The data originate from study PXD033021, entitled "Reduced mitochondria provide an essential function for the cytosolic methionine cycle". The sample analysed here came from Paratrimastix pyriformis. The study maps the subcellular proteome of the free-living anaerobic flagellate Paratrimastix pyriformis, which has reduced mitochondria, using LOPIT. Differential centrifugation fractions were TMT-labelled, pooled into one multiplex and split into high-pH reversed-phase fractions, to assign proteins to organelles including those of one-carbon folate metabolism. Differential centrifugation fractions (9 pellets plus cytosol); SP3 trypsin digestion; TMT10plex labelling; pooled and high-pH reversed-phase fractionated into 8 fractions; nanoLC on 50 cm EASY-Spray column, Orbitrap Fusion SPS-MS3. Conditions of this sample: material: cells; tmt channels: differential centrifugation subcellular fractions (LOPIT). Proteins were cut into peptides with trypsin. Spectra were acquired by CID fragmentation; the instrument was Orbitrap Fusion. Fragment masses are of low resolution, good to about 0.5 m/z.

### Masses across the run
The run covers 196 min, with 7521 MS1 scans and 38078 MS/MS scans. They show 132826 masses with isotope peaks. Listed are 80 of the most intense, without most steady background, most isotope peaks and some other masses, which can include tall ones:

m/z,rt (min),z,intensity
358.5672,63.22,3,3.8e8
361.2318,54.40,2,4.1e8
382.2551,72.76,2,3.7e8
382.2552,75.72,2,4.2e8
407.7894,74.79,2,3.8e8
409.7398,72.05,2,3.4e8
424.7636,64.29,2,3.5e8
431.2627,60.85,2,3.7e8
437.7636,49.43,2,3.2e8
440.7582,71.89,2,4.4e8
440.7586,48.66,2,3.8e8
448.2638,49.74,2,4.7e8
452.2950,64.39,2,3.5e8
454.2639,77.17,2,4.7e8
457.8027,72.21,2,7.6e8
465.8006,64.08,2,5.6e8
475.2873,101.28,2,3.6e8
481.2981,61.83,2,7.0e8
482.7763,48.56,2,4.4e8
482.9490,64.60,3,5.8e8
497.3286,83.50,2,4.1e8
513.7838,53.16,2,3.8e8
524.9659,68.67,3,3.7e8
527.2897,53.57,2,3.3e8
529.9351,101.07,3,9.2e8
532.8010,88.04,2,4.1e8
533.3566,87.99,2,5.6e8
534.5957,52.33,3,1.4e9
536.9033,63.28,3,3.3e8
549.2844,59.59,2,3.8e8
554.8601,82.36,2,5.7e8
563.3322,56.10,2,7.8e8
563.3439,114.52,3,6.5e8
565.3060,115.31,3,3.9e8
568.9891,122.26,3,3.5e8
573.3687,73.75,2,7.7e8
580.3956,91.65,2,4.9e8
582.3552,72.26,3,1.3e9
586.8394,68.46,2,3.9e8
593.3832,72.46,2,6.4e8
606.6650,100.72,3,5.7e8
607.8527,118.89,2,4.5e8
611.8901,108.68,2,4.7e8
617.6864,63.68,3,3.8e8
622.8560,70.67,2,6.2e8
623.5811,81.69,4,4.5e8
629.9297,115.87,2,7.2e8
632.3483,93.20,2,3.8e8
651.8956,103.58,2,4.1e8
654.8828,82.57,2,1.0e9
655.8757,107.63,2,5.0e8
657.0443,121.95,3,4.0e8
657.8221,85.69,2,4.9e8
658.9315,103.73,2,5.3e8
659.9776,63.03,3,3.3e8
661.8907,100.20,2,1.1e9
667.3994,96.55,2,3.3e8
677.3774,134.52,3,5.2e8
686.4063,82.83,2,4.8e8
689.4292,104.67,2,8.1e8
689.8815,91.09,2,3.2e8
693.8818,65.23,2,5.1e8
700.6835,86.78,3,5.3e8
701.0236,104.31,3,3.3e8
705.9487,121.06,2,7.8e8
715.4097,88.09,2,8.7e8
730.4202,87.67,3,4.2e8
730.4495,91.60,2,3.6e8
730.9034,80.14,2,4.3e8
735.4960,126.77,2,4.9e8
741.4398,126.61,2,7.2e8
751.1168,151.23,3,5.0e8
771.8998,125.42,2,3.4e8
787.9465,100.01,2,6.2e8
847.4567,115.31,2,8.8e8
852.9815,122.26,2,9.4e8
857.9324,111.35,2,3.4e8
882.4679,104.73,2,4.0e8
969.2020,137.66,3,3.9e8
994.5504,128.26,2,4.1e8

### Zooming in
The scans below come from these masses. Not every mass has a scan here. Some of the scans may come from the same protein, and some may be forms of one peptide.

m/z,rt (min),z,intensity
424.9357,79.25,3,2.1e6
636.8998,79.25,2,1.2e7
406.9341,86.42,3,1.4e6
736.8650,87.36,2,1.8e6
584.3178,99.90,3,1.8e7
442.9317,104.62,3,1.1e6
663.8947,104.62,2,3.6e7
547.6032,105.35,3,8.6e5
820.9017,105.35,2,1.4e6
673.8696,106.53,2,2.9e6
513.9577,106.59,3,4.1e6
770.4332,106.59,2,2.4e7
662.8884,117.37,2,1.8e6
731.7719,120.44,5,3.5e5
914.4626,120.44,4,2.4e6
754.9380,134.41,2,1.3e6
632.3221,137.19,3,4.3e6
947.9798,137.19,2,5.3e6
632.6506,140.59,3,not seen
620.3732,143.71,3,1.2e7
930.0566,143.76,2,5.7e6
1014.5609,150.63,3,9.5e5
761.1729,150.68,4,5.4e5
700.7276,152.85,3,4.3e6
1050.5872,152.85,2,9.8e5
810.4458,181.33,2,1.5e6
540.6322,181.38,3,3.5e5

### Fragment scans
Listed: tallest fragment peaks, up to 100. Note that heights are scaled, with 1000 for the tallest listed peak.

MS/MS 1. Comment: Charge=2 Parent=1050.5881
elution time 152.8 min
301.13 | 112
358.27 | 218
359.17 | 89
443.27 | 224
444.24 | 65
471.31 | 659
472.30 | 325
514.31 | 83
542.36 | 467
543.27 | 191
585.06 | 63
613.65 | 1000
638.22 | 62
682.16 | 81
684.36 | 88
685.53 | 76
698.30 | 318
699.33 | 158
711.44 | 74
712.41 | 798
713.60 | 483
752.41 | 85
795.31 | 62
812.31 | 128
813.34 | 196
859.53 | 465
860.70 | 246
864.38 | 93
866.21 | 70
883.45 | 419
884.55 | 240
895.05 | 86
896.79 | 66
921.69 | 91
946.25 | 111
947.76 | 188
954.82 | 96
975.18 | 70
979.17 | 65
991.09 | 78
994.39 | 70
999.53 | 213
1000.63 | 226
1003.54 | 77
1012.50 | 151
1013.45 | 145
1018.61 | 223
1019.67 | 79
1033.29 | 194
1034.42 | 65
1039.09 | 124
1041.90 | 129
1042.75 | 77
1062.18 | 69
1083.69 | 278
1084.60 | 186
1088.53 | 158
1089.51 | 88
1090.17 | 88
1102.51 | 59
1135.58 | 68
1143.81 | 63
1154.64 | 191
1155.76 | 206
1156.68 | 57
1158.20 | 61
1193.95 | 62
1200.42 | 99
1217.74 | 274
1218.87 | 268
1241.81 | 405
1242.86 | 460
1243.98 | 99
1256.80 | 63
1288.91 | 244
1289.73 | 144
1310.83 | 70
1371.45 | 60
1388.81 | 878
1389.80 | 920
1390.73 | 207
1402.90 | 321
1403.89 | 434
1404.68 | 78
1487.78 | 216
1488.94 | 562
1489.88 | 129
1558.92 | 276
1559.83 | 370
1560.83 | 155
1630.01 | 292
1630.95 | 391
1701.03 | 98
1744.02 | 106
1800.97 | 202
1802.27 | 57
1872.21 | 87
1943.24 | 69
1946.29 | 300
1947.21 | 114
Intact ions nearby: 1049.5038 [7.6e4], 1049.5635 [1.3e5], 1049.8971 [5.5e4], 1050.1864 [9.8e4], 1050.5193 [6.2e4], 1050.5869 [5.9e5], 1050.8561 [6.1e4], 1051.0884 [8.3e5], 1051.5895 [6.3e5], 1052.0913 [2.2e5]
Putative IDs:
1. (+229.16)-AGLAAVFSAAEANPEALLR, probability 0.99
Matched peaks:
- y6, 698.30
- y7 +N, 812.31
- y8 +A, 883.45
- y9 +E, 1012.50
- y10 +A, 1083.69
- y11 +A, 1154.64
- y12 +S, 1241.81
- y13 +F, 1388.81
- y14 +V, 1487.78
- y15 +A, 1558.92
- y16 +A, 1630.01
- b1 +(+229.16)-A, 301.13
- b2 +G, 358.27
- b3 +L, 471.31
- b4 +A, 542.36
- b5 +A, 613.65
- b6 +V, 712.41
- b7 +F, 859.53
- b10 +SAA, 1088.53
- b11 +E, 1217.74
- b12 +A, 1288.91
- b13 +N, 1402.90
- b9-H2O, 999.53
- a3, 443.27
- a4, 514.31
- parent-H2O^2, 1041.90
- b4 M+1, 543.27
- y6 M+1, 699.33
- b6 M+1, 713.60
- b7 M+1, 860.70
- y8 M+1, 884.55
- y10 M+1, 1084.60
- b10 M+1, 1089.51
- b12 M+1, 1289.73
- y13 M+1, 1389.80

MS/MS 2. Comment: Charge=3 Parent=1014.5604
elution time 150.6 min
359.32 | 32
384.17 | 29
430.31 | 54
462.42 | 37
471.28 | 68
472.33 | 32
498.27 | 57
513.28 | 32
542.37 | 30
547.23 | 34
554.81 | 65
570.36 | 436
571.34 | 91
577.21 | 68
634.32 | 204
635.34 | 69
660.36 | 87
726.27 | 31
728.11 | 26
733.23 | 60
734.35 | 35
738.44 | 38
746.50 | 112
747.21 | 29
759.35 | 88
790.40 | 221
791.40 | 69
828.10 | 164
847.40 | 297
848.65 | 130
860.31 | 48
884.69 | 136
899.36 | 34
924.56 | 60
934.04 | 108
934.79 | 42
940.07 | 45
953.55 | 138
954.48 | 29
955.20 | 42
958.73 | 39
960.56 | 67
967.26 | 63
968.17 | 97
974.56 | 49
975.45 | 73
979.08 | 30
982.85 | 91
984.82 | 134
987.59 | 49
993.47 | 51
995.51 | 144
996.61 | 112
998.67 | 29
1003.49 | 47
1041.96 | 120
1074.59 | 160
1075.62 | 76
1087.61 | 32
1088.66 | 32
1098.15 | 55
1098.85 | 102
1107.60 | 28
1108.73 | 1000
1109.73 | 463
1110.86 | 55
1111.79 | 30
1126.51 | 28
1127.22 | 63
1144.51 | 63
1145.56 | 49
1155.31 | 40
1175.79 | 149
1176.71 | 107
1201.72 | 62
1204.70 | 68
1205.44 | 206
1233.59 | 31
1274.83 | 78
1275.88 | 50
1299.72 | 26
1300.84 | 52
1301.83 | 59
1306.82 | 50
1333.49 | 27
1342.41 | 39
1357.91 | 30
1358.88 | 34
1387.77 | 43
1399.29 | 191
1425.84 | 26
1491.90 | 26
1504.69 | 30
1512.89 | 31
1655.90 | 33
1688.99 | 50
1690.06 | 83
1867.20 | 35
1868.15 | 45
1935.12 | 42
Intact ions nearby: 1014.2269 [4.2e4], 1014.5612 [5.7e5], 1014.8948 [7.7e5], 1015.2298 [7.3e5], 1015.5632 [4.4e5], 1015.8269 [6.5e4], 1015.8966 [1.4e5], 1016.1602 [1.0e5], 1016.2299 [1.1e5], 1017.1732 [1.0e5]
Putative IDs:
1. (+229.16)-AVAVPADAALPTGGAYLVTGGLGGVGM(+15.99)AIAR, probability 0.99
Matched peaks:
- y3 +IAR, 359.32
- y4 +A, 430.31
- y5 +M(+15.99), 577.21
- y6 +G, 634.32
- y8 +GV, 790.40
- y9 +G, 847.40
- y10 +L, 960.56
- y12 +GG, 1074.59
- y13 +T, 1175.79
- y15 +LV, 1387.77
- b3 +(+229.16)-AVA, 471.28
- b4 +V, 570.36
- b6 +PA, 738.44
- b8 +DA, 924.56
- b9 +A, 995.51
- b10 +L, 1108.73
- b15, 1491.90
- b15^2, 746.50
- b16^2 +Y, 828.10
- b17^2 +L, 884.69
- b18^2 +V, 934.04
- b19^2 +T, 984.82
- b21^2 +GG, 1041.96
- b22^2 +L, 1098.15
- b24^2 +GG, 1155.31
- b25^2 +V, 1204.70
- a4, 542.37
- b4 M+1, 571.34
- y6 M+1, 635.34
- y8 M+1, 791.40
- b9 M+1, 996.61
- y12 M+1, 1075.62
- b10 M+1, 1109.73
- y13 M+1, 1176.71

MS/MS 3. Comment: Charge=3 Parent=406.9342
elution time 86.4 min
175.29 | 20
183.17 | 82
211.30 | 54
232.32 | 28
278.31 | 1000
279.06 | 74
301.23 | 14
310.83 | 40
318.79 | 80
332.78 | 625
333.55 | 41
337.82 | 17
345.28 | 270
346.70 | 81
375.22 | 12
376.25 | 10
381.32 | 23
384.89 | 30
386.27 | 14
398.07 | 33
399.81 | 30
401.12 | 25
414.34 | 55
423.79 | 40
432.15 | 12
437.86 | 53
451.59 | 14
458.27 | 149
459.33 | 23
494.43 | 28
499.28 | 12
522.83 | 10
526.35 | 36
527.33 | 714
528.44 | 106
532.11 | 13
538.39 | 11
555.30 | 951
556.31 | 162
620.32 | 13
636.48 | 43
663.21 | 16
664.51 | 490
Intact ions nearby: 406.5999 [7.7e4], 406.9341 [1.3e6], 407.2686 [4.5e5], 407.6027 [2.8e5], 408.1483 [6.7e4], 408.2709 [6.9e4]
Putative IDs:
1. (+229.16)-ALLHPLLGR, probability 0.99
Matched peaks:
- y2 +GR, 232.32
- y3 +L, 345.28
- y4 +L, 458.27
- y5 +P, 555.30
- y5^2, 278.31
- y6^2 +H, 346.70
- b2 +(+229.16)-AL, 414.34
- b3 +L, 527.33
- b4 +H, 664.51
- b4^2, 332.78
- b5^2 +P, 381.32
- b6^2 +L, 437.86
- b7^2 +L, 494.43
- parent-H2O^3, 401.12
- y4 M+1, 459.33
- b3 M+1, 528.44
- y5 M+1, 556.31

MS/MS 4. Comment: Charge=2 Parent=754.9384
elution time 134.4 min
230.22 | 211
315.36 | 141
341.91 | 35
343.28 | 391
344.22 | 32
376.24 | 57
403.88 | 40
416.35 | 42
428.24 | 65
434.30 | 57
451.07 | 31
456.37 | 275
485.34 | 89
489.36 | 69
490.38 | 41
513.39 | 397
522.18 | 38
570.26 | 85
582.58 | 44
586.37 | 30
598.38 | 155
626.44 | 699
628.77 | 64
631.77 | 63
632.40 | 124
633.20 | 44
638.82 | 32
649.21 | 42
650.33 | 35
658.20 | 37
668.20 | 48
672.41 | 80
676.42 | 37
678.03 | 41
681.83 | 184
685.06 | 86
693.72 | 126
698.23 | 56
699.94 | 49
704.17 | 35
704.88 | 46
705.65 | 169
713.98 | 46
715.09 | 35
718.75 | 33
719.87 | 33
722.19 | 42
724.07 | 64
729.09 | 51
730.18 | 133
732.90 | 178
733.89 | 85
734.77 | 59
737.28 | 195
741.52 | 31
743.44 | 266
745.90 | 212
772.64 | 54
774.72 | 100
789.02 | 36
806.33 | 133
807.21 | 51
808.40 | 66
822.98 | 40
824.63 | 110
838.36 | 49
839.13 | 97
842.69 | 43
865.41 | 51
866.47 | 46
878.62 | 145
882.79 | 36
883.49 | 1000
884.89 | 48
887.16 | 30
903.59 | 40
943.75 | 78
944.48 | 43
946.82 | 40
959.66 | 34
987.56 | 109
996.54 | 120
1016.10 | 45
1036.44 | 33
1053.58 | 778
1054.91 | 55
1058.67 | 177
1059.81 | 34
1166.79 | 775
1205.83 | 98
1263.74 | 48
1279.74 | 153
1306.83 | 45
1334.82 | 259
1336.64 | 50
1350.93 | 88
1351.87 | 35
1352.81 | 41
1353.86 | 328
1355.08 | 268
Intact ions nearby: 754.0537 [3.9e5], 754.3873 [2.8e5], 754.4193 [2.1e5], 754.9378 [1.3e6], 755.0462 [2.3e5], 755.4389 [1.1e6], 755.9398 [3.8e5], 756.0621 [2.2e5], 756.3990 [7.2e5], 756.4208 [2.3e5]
Putative IDs:
1. (+229.16)-LLGLPTYAFQ(+0.98)R, probability 0.99
Matched peaks:
- y7, 883.49
- y8 +L, 996.54
- y9 +G, 1053.58
- y10 +L, 1166.79
- b1 +(+229.16)-L, 343.28
- b2 +L, 456.37
- b3 +G, 513.39
- b4 +L, 626.44
- b6 +PT, 824.63
- b7 +Y, 987.56
- b8 +A, 1058.67
- b9 +F, 1205.83
- b10 +Q(+0.98), 1334.82
- y3-NH3, 434.30
- y7-H2O, 865.41
- a1, 315.36
- a3, 485.34
- a4, 598.38
- a7, 959.66
- a10, 1306.83
- parent-H2O^2, 745.90
- b8 M+1, 1059.81

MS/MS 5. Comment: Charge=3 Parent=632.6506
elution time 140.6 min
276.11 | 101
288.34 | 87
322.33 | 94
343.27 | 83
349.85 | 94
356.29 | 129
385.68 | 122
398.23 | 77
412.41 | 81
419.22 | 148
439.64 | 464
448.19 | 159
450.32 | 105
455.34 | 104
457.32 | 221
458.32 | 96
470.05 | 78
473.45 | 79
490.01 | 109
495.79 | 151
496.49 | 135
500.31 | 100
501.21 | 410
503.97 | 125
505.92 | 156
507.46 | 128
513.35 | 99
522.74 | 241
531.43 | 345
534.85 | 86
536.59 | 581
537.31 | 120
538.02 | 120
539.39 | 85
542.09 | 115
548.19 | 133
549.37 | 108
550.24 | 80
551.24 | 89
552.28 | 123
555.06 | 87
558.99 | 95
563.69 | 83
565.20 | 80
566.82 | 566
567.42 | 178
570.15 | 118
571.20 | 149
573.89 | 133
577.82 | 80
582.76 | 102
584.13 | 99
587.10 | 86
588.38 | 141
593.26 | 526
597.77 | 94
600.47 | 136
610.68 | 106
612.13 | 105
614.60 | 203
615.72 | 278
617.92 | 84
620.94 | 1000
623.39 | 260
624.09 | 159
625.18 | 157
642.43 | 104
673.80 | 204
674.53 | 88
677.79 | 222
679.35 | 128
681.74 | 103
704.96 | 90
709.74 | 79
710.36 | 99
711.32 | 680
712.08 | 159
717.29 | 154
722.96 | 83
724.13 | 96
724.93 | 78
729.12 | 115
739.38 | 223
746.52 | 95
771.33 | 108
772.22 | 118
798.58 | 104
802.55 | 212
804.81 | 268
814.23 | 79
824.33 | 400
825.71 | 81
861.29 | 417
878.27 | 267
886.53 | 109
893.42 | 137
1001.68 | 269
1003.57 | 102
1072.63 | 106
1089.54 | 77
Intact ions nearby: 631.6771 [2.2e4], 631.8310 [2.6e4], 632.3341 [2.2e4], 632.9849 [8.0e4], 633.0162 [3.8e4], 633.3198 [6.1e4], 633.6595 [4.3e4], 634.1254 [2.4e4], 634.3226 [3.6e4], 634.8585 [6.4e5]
Putative IDs:
1. (+229.16)-QVPDC(+57.02)GWLYQ(+0.98)MIR, probability 0.99
Matched peaks:
- y2 +IR, 288.34
- y3 +M, 419.22
- y4 +Q(+0.98), 548.19
- y5 +Y, 711.32
- y6 +L, 824.33
- y7^2 +W, 505.92
- y9^2 +C(+57.02)G, 614.60
- b2 +(+229.16)-QV, 457.32
- b6, 886.53
- b7 +W, 1072.63
- b7^2, 536.59
- b8^2 +L, 593.26
- b10^2 +YQ(+0.98), 739.38
- b11^2 +M, 804.81
- b12^2 +I, 861.29

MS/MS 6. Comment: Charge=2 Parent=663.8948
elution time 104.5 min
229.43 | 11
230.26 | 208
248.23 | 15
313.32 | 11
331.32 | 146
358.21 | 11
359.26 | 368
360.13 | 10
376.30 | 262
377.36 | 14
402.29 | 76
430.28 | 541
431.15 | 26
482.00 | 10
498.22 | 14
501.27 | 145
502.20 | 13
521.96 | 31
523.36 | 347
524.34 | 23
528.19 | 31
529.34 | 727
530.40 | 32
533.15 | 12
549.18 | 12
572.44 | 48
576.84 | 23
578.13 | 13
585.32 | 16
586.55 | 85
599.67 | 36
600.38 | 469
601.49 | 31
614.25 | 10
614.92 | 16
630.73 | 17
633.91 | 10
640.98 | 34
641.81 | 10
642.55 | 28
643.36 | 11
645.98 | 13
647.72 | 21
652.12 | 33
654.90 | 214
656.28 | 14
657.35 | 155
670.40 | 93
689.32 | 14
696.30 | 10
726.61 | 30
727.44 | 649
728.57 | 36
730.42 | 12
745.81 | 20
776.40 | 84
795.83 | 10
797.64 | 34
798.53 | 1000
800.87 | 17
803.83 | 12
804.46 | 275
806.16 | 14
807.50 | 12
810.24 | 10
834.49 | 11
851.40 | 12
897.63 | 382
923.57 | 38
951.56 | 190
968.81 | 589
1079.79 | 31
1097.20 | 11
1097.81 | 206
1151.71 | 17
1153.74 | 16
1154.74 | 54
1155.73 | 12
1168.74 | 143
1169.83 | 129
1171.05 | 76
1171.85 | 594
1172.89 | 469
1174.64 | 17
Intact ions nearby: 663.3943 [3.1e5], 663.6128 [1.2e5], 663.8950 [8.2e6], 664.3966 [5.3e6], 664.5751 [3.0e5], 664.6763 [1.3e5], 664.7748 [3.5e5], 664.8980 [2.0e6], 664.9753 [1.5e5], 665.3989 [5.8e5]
Putative IDs:
1. (+229.16)-EAVAGFFK(+229.16), probability 0.99
Matched peaks:
- y1 +K(+229.16), 376.30
- y2 +F, 523.36
- y3 +F, 670.40
- y4 +G, 727.44
- y5 +A, 798.53
- y6 +V, 897.63
- y7 +A, 968.81
- b1 +(+229.16)-E, 359.26
- b2 +A, 430.28
- b3 +V, 529.34
- b4 +A, 600.38
- b5 +G, 657.35
- b6 +F, 804.46
- b7 +F, 951.56
- a1, 331.32
- a2, 402.29
- a3, 501.27
- a4, 572.44
- a6, 776.40
- a7, 923.57
- parent-H2O^2, 654.90
- b1 M+1, 360.13
- y1 M+1, 377.36
- b2 M+1, 431.15
- y2 M+1, 524.34
- b3 M+1, 530.40
- b4 M+1, 601.49
- y4 M+1, 728.57

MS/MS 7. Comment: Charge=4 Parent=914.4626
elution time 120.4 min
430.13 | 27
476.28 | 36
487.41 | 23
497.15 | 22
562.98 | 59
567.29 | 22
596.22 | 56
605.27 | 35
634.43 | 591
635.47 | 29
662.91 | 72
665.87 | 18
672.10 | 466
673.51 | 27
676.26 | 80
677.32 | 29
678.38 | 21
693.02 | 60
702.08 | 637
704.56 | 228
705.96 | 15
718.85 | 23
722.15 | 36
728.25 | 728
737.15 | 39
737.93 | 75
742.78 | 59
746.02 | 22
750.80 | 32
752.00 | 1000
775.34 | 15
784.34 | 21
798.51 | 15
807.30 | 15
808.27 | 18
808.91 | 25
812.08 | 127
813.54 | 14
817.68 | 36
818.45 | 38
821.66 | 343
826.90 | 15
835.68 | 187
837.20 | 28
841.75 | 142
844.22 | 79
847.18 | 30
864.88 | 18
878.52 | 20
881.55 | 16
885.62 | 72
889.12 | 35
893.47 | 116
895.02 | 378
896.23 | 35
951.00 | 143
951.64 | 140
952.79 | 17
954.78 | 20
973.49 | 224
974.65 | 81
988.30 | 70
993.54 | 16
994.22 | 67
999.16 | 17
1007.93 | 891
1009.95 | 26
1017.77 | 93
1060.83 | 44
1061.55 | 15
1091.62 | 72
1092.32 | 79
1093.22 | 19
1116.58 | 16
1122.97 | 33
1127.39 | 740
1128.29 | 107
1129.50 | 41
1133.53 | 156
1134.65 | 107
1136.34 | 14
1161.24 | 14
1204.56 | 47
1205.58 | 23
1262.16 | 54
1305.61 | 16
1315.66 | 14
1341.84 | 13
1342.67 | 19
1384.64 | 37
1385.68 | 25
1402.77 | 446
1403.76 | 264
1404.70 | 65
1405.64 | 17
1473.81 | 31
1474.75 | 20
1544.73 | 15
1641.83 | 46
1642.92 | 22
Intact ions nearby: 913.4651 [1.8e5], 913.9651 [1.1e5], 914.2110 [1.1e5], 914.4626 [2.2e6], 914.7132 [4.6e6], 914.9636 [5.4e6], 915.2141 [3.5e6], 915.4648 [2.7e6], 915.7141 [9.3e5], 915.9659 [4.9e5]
Putative IDs:
1. (+229.16)-TVALEHPELHC(+57.02)VAVDLPAAPTAC(+57.02)PTVAEWDR, probability 0.99
Matched peaks:
- y3 +WDR, 476.28
- y4 +E, 605.27
- y5 +A, 676.26
- y8 +PTV, 973.49
- y8^2, 487.41
- y9 +C(+57.02), 1133.53
- y9^2, 567.29
- y10 +A, 1204.56
- y12 +PT, 1402.77
- y12^2, 702.08
- y13 +A, 1473.81
- y15 +PA, 1641.83
- y15^2, 821.66
- b15^2, 951.00
- b15^3, 634.43
- b16^2 +L, 1007.93
- b16^3, 672.10
- b17^3 +P, 704.56
- b18^2 +A, 1091.62
- b18^3, 728.25
- b19^2 +A, 1127.39
- b19^3, 752.00
- b22^3 +PTA, 841.75
- b23^3 +C(+57.02), 895.02
- b27^3, 1017.77
- y12-H2O, 1384.64
- b14^2 or y24^3, 893.47
- y5 M+1, 677.32
- y8 M+1, 974.65
- y9 M+1, 1134.65
- y10 M+1, 1205.58
- y12 M+1, 1403.76
- y13 M+1, 1474.75
- y15 M+1, 1642.92

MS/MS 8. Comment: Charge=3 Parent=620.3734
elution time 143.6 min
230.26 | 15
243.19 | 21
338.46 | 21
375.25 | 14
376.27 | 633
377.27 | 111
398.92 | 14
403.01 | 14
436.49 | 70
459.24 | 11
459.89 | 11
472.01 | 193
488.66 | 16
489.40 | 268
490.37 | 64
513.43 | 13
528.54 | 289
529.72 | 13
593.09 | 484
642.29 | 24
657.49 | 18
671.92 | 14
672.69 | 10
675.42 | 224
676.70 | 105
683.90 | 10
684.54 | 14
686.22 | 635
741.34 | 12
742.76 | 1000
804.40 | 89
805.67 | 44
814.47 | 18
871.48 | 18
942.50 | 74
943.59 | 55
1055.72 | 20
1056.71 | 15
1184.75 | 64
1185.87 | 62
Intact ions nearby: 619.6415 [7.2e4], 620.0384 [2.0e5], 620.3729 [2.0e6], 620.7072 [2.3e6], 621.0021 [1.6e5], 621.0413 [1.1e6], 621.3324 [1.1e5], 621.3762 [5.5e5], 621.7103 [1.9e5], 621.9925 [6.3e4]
Putative IDs:
1. (+229.16)-ALVETAGALEWLK(+229.16), probability 0.99
Matched peaks:
- y1 +K(+229.16), 376.27
- y2 +L, 489.40
- y3 +W, 675.42
- y3^2, 338.46
- y4 +E, 804.40
- b4, 642.29
- b6 +TA, 814.47
- b7 +G, 871.48
- b7^2, 436.49
- b8 +A, 942.50
- b8^2, 472.01
- b9^2 +L, 528.54
- b10 +E, 1184.75
- b10^2, 593.09
- b11^2 +W, 686.22
- b12^2 +L, 742.76
- b11-H2O^2, 676.70
- y1 M+1, 377.27
- y2 M+1, 490.37
- b8 M+1, 943.59

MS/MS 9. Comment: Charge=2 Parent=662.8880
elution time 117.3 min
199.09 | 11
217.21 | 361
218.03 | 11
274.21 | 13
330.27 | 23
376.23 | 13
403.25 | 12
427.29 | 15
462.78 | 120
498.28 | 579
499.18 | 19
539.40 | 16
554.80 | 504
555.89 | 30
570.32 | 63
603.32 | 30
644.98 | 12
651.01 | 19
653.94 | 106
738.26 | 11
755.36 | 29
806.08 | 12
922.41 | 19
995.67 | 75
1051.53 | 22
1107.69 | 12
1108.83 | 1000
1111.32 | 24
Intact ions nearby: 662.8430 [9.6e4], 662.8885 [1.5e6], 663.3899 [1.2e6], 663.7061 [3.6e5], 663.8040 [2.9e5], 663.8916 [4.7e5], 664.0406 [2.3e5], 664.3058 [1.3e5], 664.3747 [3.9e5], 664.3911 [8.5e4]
Compared with scan 2, the neutral mass is about 1716.90 Da lighter. Shared peaks include scan 2's b4, b9 and b10.
Putative IDs:
1. (+229.16)-AVAVPADAALPT, probability 0.85
Matched peaks:
- y2 +PT, 217.21
- y3 +L, 330.27
- y8, 755.36
- b4, 570.32
- b9, 995.67
- b10 +L, 1108.83
- parent-H2O^2, 653.94

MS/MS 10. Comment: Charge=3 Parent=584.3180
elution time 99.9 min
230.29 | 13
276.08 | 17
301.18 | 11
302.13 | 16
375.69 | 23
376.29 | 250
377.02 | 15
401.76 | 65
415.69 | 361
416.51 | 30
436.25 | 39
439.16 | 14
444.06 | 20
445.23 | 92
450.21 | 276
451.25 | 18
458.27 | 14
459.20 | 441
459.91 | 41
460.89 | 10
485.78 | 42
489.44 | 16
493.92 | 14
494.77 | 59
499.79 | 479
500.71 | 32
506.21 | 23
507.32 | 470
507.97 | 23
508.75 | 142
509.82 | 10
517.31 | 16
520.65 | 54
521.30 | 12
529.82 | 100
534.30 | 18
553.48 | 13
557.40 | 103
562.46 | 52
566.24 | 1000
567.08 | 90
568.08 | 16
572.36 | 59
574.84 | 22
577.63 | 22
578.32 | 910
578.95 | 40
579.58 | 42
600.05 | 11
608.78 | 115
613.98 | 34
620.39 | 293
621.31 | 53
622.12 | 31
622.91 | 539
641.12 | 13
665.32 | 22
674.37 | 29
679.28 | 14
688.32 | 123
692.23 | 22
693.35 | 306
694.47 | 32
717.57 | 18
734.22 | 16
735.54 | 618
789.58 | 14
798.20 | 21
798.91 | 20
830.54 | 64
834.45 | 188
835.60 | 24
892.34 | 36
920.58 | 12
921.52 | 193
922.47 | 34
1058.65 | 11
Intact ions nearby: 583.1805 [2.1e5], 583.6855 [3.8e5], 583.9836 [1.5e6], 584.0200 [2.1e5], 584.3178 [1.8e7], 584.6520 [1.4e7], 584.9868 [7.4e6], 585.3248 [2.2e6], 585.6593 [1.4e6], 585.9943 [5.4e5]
Putative IDs:
1. (+229.16)-ANFMHSVDLMK(+229.16), probability 0.99
Matched peaks:
- y1 +K(+229.16), 376.29
- y2 +M, 507.32
- y3 +L, 620.39
- y4 +D, 735.54
- y5 +V, 834.45
- y6 +S, 921.52
- y7^2 +H, 529.82
- b3 +(+229.16)-ANF, 562.46
- b4 +M, 693.35
- b5 +H, 830.54
- b5^2, 415.69
- b6^2 +S, 459.20
- b7^2 +V, 508.75
- b8^2 +D, 566.24
- b9^2 +L, 622.91
- b10^2 +M, 688.32
- b6-H2O^2, 450.21
- b7-H2O^2, 499.79
- b8-H2O^2, 557.40
- a4, 665.32
- parent-H2O^3, 578.32
- y3 M+1, 621.31
- b4 M+1, 694.47
- y5 M+1, 835.60
- y6 M+1, 922.47

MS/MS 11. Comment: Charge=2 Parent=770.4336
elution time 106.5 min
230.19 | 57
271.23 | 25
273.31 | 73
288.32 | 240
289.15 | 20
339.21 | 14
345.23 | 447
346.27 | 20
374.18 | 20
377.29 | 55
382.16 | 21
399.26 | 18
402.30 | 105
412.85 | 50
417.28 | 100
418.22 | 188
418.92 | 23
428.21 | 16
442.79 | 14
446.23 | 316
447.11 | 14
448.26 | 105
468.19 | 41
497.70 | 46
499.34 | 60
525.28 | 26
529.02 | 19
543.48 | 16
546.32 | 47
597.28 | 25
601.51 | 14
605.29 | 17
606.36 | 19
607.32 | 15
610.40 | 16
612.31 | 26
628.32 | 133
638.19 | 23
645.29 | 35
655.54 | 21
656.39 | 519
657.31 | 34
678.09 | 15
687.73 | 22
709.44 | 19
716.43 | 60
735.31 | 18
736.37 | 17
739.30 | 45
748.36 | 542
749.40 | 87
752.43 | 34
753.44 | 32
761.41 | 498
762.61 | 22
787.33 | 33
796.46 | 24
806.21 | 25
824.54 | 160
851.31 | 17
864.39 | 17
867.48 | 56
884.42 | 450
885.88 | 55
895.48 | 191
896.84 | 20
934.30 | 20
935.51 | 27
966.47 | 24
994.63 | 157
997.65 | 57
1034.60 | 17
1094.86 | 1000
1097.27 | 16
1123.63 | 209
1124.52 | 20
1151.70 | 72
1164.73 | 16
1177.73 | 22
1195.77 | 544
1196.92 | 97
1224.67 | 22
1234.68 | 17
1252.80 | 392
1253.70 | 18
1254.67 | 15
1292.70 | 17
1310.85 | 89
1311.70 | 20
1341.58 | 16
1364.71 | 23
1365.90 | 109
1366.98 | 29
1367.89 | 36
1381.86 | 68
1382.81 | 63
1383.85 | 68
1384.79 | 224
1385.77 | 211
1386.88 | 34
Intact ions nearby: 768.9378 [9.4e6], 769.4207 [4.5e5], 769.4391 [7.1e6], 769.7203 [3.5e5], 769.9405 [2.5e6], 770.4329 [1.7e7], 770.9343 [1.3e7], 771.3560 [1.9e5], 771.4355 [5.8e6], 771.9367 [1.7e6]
Putative IDs:
1. (+229.16)-DTPLPAAVEELR, probability 0.99
Matched peaks:
- y2 +LR, 288.32
- y3 +E, 417.28
- y4 +E, 546.32
- y5 +V, 645.29
- y6 +A, 716.43
- y7 +A, 787.33
- y8 +P, 884.42
- y9 +L, 997.65
- y9^2, 499.34
- y10 +P, 1094.86
- y11 +T, 1195.77
- b1 +(+229.16)-D, 345.23
- b2 +T, 446.23
- b4 +PL, 656.39
- b6 +PA, 824.54
- b7 +A, 895.48
- b8 +V, 994.63
- b9 +E, 1123.63
- b10 +E, 1252.80
- b11 +L, 1365.90
- y2-NH3, 271.23
- y11-H2O, 1177.73
- b3-H2O, 525.28
- a2, 418.22
- a10, 1224.67
- y5-NH3 or a4, 628.32
- parent-H2O^2, 761.41
- b2 M+1, 447.11
- b4 M+1, 657.31
- b9 M+1, 1124.52
- y11 M+1, 1196.92
- b10 M+1, 1253.70
- b11 M+1, 1366.98

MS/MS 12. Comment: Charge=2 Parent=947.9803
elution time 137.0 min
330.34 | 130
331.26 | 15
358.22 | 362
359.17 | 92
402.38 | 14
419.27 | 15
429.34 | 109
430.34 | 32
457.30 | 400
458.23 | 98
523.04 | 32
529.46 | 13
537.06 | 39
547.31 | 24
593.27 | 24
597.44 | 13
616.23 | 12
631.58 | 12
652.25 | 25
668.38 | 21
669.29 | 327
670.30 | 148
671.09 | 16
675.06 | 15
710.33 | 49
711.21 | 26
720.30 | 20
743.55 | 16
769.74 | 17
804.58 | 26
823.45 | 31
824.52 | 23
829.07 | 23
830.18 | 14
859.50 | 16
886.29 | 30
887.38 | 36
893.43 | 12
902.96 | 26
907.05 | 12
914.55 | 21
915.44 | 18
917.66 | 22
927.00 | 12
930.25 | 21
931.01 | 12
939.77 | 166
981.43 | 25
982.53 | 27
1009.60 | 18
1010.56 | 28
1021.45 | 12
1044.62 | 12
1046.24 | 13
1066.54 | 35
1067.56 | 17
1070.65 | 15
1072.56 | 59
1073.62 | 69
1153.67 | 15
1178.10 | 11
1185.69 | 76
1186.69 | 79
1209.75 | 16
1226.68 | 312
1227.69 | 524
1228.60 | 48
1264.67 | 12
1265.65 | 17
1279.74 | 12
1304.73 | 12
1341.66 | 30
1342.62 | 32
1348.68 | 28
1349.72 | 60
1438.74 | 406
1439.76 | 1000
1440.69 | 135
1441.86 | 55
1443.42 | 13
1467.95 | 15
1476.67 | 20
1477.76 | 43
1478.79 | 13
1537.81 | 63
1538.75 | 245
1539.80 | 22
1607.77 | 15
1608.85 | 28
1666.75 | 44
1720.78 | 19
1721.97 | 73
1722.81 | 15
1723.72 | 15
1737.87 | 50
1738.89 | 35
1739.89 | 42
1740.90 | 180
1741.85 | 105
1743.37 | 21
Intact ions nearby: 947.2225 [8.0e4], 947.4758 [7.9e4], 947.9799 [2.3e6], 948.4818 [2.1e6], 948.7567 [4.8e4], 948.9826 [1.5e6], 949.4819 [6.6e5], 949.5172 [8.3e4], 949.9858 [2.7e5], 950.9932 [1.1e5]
Against scan 5, the neutral mass is about 0.98 Da lighter. Shared peaks include that scan's b2, b7 and y3.
Putative IDs:
1. (+229.16)-QVPDC(+57.02)GWLYQMIR, probability 0.99
Matched peaks:
- y3 +MIR, 419.27
- y4 +Q, 547.31
- y5 +Y, 710.33
- y6 +L, 823.45
- y8 +GW, 1066.54
- y9 +C(+57.02), 1226.68
- y10 +D, 1341.66
- y11 +P, 1438.74
- y12 +V, 1537.81
- b1 +(+229.16)-Q, 358.22
- b2 +V, 457.30
- b4 +PD, 669.29
- b7 +C(+57.02)GW, 1072.56
- b8 +L, 1185.69
- b9 +Y, 1348.68
- b10 +Q, 1476.67
- b11 +M, 1607.77
- a1, 330.34
- a2, 429.34
- parent-NH3^2, 939.77
- b1 M+1, 359.17
- b2 M+1, 458.23
- b4 M+1, 670.30
- y5 M+1, 711.21
- y8 M+1, 1067.56

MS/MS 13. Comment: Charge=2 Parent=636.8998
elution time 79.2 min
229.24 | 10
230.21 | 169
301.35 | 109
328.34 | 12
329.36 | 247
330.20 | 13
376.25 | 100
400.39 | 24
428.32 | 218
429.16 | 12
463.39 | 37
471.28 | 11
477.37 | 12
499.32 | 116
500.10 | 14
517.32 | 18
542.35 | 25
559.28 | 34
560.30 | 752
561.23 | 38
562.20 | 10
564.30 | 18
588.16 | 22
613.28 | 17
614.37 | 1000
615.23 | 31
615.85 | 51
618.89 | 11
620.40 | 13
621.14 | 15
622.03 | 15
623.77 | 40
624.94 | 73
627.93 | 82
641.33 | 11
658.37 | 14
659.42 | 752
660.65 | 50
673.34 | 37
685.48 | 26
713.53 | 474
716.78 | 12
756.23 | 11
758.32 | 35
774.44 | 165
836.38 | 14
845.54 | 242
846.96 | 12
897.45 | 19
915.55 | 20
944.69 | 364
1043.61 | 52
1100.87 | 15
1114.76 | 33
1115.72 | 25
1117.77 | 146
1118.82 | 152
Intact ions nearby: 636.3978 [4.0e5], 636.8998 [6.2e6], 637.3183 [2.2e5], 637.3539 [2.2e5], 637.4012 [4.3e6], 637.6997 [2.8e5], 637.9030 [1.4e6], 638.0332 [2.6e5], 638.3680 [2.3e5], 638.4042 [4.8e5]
Putative IDs:
1. (+229.16)-VVADVPSK(+229.16), probability 0.99
Matched peaks:
- y1 +K(+229.16), 376.25
- y2 +S, 463.39
- y3 +P, 560.30
- y4 +V, 659.42
- y5 +D, 774.44
- y6 +A, 845.54
- y7 +V, 944.69
- b1 +(+229.16)-V, 329.36
- b2 +V, 428.32
- b3 +A, 499.32
- b4 +D, 614.37
- b5 +V, 713.53
- y3-H2O, 542.35
- a1, 301.35
- a2, 400.39
- a5, 685.48
- parent-H2O^2, 627.93
- b2 M+1, 429.16
- y3 M+1, 561.23
- b4 M+1, 615.23

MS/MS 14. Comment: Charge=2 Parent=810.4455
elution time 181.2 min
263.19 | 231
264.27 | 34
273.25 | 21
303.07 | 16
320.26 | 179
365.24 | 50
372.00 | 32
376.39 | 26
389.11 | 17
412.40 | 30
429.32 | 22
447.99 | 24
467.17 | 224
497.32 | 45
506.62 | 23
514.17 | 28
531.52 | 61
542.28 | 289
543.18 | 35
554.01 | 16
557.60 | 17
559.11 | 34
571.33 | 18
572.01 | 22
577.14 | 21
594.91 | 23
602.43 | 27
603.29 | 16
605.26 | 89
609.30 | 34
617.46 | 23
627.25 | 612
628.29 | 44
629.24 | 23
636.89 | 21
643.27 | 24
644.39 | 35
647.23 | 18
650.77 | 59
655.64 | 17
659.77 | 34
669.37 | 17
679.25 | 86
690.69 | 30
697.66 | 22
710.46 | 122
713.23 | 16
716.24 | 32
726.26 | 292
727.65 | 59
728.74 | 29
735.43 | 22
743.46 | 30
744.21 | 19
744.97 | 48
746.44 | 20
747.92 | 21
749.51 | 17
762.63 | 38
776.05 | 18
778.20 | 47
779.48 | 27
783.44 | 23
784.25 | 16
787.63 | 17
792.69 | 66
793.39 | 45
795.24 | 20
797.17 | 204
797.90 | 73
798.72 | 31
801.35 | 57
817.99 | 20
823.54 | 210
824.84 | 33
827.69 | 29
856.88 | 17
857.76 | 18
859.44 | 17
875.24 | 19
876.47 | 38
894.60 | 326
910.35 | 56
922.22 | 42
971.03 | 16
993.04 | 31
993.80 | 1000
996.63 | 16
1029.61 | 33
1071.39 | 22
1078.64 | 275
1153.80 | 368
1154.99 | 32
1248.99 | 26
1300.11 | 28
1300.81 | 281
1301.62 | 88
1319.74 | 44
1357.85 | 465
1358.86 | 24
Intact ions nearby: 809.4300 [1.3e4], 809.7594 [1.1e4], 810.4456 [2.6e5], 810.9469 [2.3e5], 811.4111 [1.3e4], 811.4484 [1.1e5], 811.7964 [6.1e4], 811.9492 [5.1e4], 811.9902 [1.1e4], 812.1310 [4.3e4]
Putative IDs:
1. (+229.16)-AAGLPALAVC(+57.02)FGPF, probability 0.99
Matched peaks:
- y2 +PF, 263.19
- y3 +G, 320.26
- y4 +F, 467.17
- y5 +C(+57.02), 627.25
- y6 +V, 726.26
- y7 +A, 797.17
- y8 +L, 910.35
- y10 +PA, 1078.64
- y13 +AGL, 1319.74
- b3 +(+229.16)-AAG, 429.32
- b4 +L, 542.28
- b6 +PA, 710.46
- b7 +L, 823.54
- b8 +A, 894.60
- b9 +V, 993.80
- b10 +C(+57.02), 1153.80
- b11 +F, 1300.81
- b12 +G, 1357.85
- y5-H2O, 609.30
- a1, 273.25
- b4 M+1, 543.18
- y5 M+1, 628.29
- b10 M+1, 1154.99
- b11 M+1, 1301.62
- b12 M+1, 1358.86

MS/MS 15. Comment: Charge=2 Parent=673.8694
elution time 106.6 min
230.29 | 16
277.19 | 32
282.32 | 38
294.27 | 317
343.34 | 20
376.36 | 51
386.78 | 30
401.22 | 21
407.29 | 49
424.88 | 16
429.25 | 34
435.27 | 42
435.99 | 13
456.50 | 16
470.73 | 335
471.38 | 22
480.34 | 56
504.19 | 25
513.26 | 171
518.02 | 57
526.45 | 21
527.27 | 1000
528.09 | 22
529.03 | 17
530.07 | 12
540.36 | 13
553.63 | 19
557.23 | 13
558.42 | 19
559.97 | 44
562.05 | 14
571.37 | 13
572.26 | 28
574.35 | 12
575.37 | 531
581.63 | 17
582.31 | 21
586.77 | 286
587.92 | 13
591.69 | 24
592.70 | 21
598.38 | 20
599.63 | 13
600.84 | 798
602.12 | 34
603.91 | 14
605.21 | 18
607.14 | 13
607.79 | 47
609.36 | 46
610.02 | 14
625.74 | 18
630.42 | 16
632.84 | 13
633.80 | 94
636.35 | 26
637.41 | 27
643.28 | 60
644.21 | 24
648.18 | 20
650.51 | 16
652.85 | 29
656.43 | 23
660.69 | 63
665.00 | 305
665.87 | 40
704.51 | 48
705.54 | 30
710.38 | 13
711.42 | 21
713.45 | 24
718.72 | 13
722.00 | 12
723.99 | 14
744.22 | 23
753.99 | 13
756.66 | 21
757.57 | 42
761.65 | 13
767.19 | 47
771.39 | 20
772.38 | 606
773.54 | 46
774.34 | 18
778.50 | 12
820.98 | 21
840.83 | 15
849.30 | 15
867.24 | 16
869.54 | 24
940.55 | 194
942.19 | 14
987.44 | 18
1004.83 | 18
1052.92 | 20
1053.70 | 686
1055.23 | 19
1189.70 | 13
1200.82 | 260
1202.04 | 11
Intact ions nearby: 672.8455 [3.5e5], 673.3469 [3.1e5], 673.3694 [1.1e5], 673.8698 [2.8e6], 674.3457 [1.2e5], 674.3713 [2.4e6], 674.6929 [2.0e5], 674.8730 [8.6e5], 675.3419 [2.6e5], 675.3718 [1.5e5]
Putative IDs:
1. (+229.16)-LHYEPALFQ, probability 0.99
Matched peaks:
- y2 +FQ, 294.27
- y3 +L, 407.29
- y5 +PA, 575.37
- y6 +E, 704.51
- b2 +(+229.16)-LH, 480.34
- b3 +Y, 643.28
- b4 +E, 772.38
- b5 +P, 869.54
- b6 +A, 940.55
- b6^2, 470.73
- b7 +L, 1053.70
- b7^2, 527.27
- b8 +F, 1200.82
- b8^2, 600.84
- y2-NH3, 277.19
- parent-H2O^2, 665.00
- b3 M+1, 644.21
- b4 M+1, 773.54

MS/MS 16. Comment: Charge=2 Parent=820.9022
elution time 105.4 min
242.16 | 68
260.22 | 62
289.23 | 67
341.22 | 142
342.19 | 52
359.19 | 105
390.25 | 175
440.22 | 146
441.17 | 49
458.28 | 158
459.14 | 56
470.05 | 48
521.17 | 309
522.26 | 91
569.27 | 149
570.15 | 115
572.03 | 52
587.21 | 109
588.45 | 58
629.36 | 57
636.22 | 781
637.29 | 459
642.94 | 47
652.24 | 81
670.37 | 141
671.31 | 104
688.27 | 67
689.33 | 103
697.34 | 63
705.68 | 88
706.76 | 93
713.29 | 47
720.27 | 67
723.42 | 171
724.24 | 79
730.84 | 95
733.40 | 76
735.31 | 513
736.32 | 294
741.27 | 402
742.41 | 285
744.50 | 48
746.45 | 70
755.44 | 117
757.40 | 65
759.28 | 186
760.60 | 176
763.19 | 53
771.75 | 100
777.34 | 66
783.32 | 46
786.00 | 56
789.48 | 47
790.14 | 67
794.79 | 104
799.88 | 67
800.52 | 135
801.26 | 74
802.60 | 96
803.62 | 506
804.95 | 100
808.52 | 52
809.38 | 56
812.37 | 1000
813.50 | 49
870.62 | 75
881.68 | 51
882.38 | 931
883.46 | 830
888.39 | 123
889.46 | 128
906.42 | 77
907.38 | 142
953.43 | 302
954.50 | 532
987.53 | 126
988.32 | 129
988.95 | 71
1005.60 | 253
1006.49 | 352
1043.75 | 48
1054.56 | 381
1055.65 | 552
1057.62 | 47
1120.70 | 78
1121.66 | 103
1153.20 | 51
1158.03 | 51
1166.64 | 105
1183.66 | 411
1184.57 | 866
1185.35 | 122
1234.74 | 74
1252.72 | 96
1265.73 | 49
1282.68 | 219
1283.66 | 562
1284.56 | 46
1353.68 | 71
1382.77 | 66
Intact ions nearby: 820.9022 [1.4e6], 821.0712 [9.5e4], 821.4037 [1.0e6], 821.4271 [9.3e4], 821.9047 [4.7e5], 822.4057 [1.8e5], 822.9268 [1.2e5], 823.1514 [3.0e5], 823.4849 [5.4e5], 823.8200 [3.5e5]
Putative IDs:
1. TGTVVETAFVDMTNR, probability 0.99
Matched peaks:
- y2 +NR, 289.23
- y3 +T, 390.25
- y4 +M, 521.17
- y5 +D, 636.22
- y6 +V, 735.31
- y7 +F, 882.38
- y8 +A, 953.43
- y9 +T, 1054.56
- y10 +E, 1183.66
- y11 +V, 1282.68
- b3 +TGT, 260.22
- b4 +V, 359.19
- b5 +V, 458.28
- b6 +E, 587.21
- b7 +T, 688.27
- b8 +A, 759.28
- b9 +F, 906.42
- b10 +V, 1005.60
- b11 +D, 1120.70
- b3-H2O, 242.16
- b4-H2O, 341.22
- b5-H2O, 440.22
- b6-H2O, 569.27
- b7-H2O, 670.37
- b9-H2O, 888.39
- b10-H2O, 987.53
- parent-H2O^2, 812.37
- b5-H2O M+1, 441.17
- b5 M+1, 459.14
- y4 M+1, 522.26
- y6 M+1, 736.32

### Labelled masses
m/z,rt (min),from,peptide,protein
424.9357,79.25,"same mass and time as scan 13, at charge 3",(+229.16)-VVADVPSK(+229.16),Narbonolide/10-deoxymethynolide synthase PikA1 (A0ABQ8U9J5)
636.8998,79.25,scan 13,(+229.16)-VVADVPSK(+229.16),Narbonolide/10-deoxymethynolide synthase PikA1 (A0ABQ8U9J5)
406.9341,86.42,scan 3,(+229.16)-ALLHPLLGR,Narbonolide/10-deoxymethynolide synthase PikA1 (A0ABQ8U9J5)
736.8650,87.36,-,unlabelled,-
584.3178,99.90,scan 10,(+229.16)-ANFMHSVDLMK(+229.16),Narbonolide/10-deoxymethynolide synthase PikA1 (A0ABQ8U9J5)
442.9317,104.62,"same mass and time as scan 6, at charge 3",(+229.16)-EAVAGFFK(+229.16),Narbonolide/10-deoxymethynolide synthase PikA1 (A0ABQ8U9J5)
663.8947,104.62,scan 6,(+229.16)-EAVAGFFK(+229.16),Narbonolide/10-deoxymethynolide synthase PikA1 (A0ABQ8U9J5)
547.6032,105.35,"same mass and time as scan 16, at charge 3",TGTVVETAFVDMTNR,Narbonolide/10-deoxymethynolide synthase PikA1 (A0ABQ8U9J5)
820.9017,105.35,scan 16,TGTVVETAFVDMTNR,Narbonolide/10-deoxymethynolide synthase PikA1 (A0ABQ8U9J5)
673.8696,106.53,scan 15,(+229.16)-LHYEPALFQ,Narbonolide/10-deoxymethynolide synthase PikA1 (A0ABQ8U9J5)
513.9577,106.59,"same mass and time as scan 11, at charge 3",(+229.16)-DTPLPAAVEELR,Narbonolide/10-deoxymethynolide synthase PikA1 (A0ABQ8U9J5)
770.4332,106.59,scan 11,(+229.16)-DTPLPAAVEELR,Narbonolide/10-deoxymethynolide synthase PikA1 (A0ABQ8U9J5)
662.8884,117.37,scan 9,(+229.16)-AVAVPADAALPT,Narbonolide/10-deoxymethynolide synthase PikA1 (A0ABQ8U9J5)
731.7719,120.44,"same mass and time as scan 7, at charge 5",(+229.16)-TVALEHPELHC(+57.02)VAVDLPAAPTAC(+57.02)PTVAEWDR,Narbonolide/10-deoxymethynolide synthase PikA1 (A0ABQ8U9J5)
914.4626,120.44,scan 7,(+229.16)-TVALEHPELHC(+57.02)VAVDLPAAPTAC(+57.02)PTVAEWDR,Narbonolide/10-deoxymethynolide synthase PikA1 (A0ABQ8U9J5)
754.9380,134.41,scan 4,(+229.16)-LLGLPTYAFQ(+0.98)R,Narbonolide/10-deoxymethynolide synthase PikA1 (A0ABQ8U9J5)
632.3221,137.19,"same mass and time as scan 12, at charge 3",(+229.16)-QVPDC(+57.02)GWLYQMIR,Narbonolide/10-deoxymethynolide synthase PikA1 (A0ABQ8U9J5)
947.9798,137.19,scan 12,(+229.16)-QVPDC(+57.02)GWLYQMIR,Narbonolide/10-deoxymethynolide synthase PikA1 (A0ABQ8U9J5)
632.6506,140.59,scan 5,(+229.16)-QVPDC(+57.02)GWLYQ(+0.98)MIR,Narbonolide/10-deoxymethynolide synthase PikA1 (A0ABQ8U9J5)
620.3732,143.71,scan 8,(+229.16)-ALVETAGALEWLK(+229.16),Narbonolide/10-deoxymethynolide synthase PikA1 (A0ABQ8U9J5)
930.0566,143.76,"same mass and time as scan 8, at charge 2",(+229.16)-ALVETAGALEWLK(+229.16),Narbonolide/10-deoxymethynolide synthase PikA1 (A0ABQ8U9J5)
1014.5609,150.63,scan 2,(+229.16)-AVAVPADAALPTGGAYLVTGGLGGVGM(+15.99)AIAR,Narbonolide/10-deoxymethynolide synthase PikA1 (A0ABQ8U9J5)
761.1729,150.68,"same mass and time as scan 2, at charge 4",(+229.16)-AVAVPADAALPTGGAYLVTGGLGGVGM(+15.99)AIAR,Narbonolide/10-deoxymethynolide synthase PikA1 (A0ABQ8U9J5)
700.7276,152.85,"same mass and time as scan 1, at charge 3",(+229.16)-AGLAAVFSAAEANPEALLR,Narbonolide/10-deoxymethynolide synthase PikA1 (A0ABQ8U9J5)
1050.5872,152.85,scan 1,(+229.16)-AGLAAVFSAAEANPEALLR,Narbonolide/10-deoxymethynolide synthase PikA1 (A0ABQ8U9J5)
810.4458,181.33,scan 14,(+229.16)-AAGLPALAVC(+57.02)FGPF,Narbonolide/10-deoxymethynolide synthase PikA1 (A0ABQ8U9J5)
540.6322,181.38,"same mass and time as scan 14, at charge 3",(+229.16)-AAGLPALAVC(+57.02)FGPF,Narbonolide/10-deoxymethynolide synthase PikA1 (A0ABQ8U9J5)

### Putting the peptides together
- Scans 1, 2, 3, 4, 5, 6, 7, 8, 9, 10, 11, 12, 13, 14, 15 and 16: 15 peptides of Narbonolide/10-deoxymethynolide synthase PikA1 (PAPYR_8948, A0ABQ8U9J5). These scans cover residues 1897-1907, 1929-1945, 1952-1964, 2087-2099, 2187-2195, 2244-2254, 2322-2340, 2412-2442, 2470-2500, 2519-2530, 2532-2554 and 2591-2604 of its 17079 residues.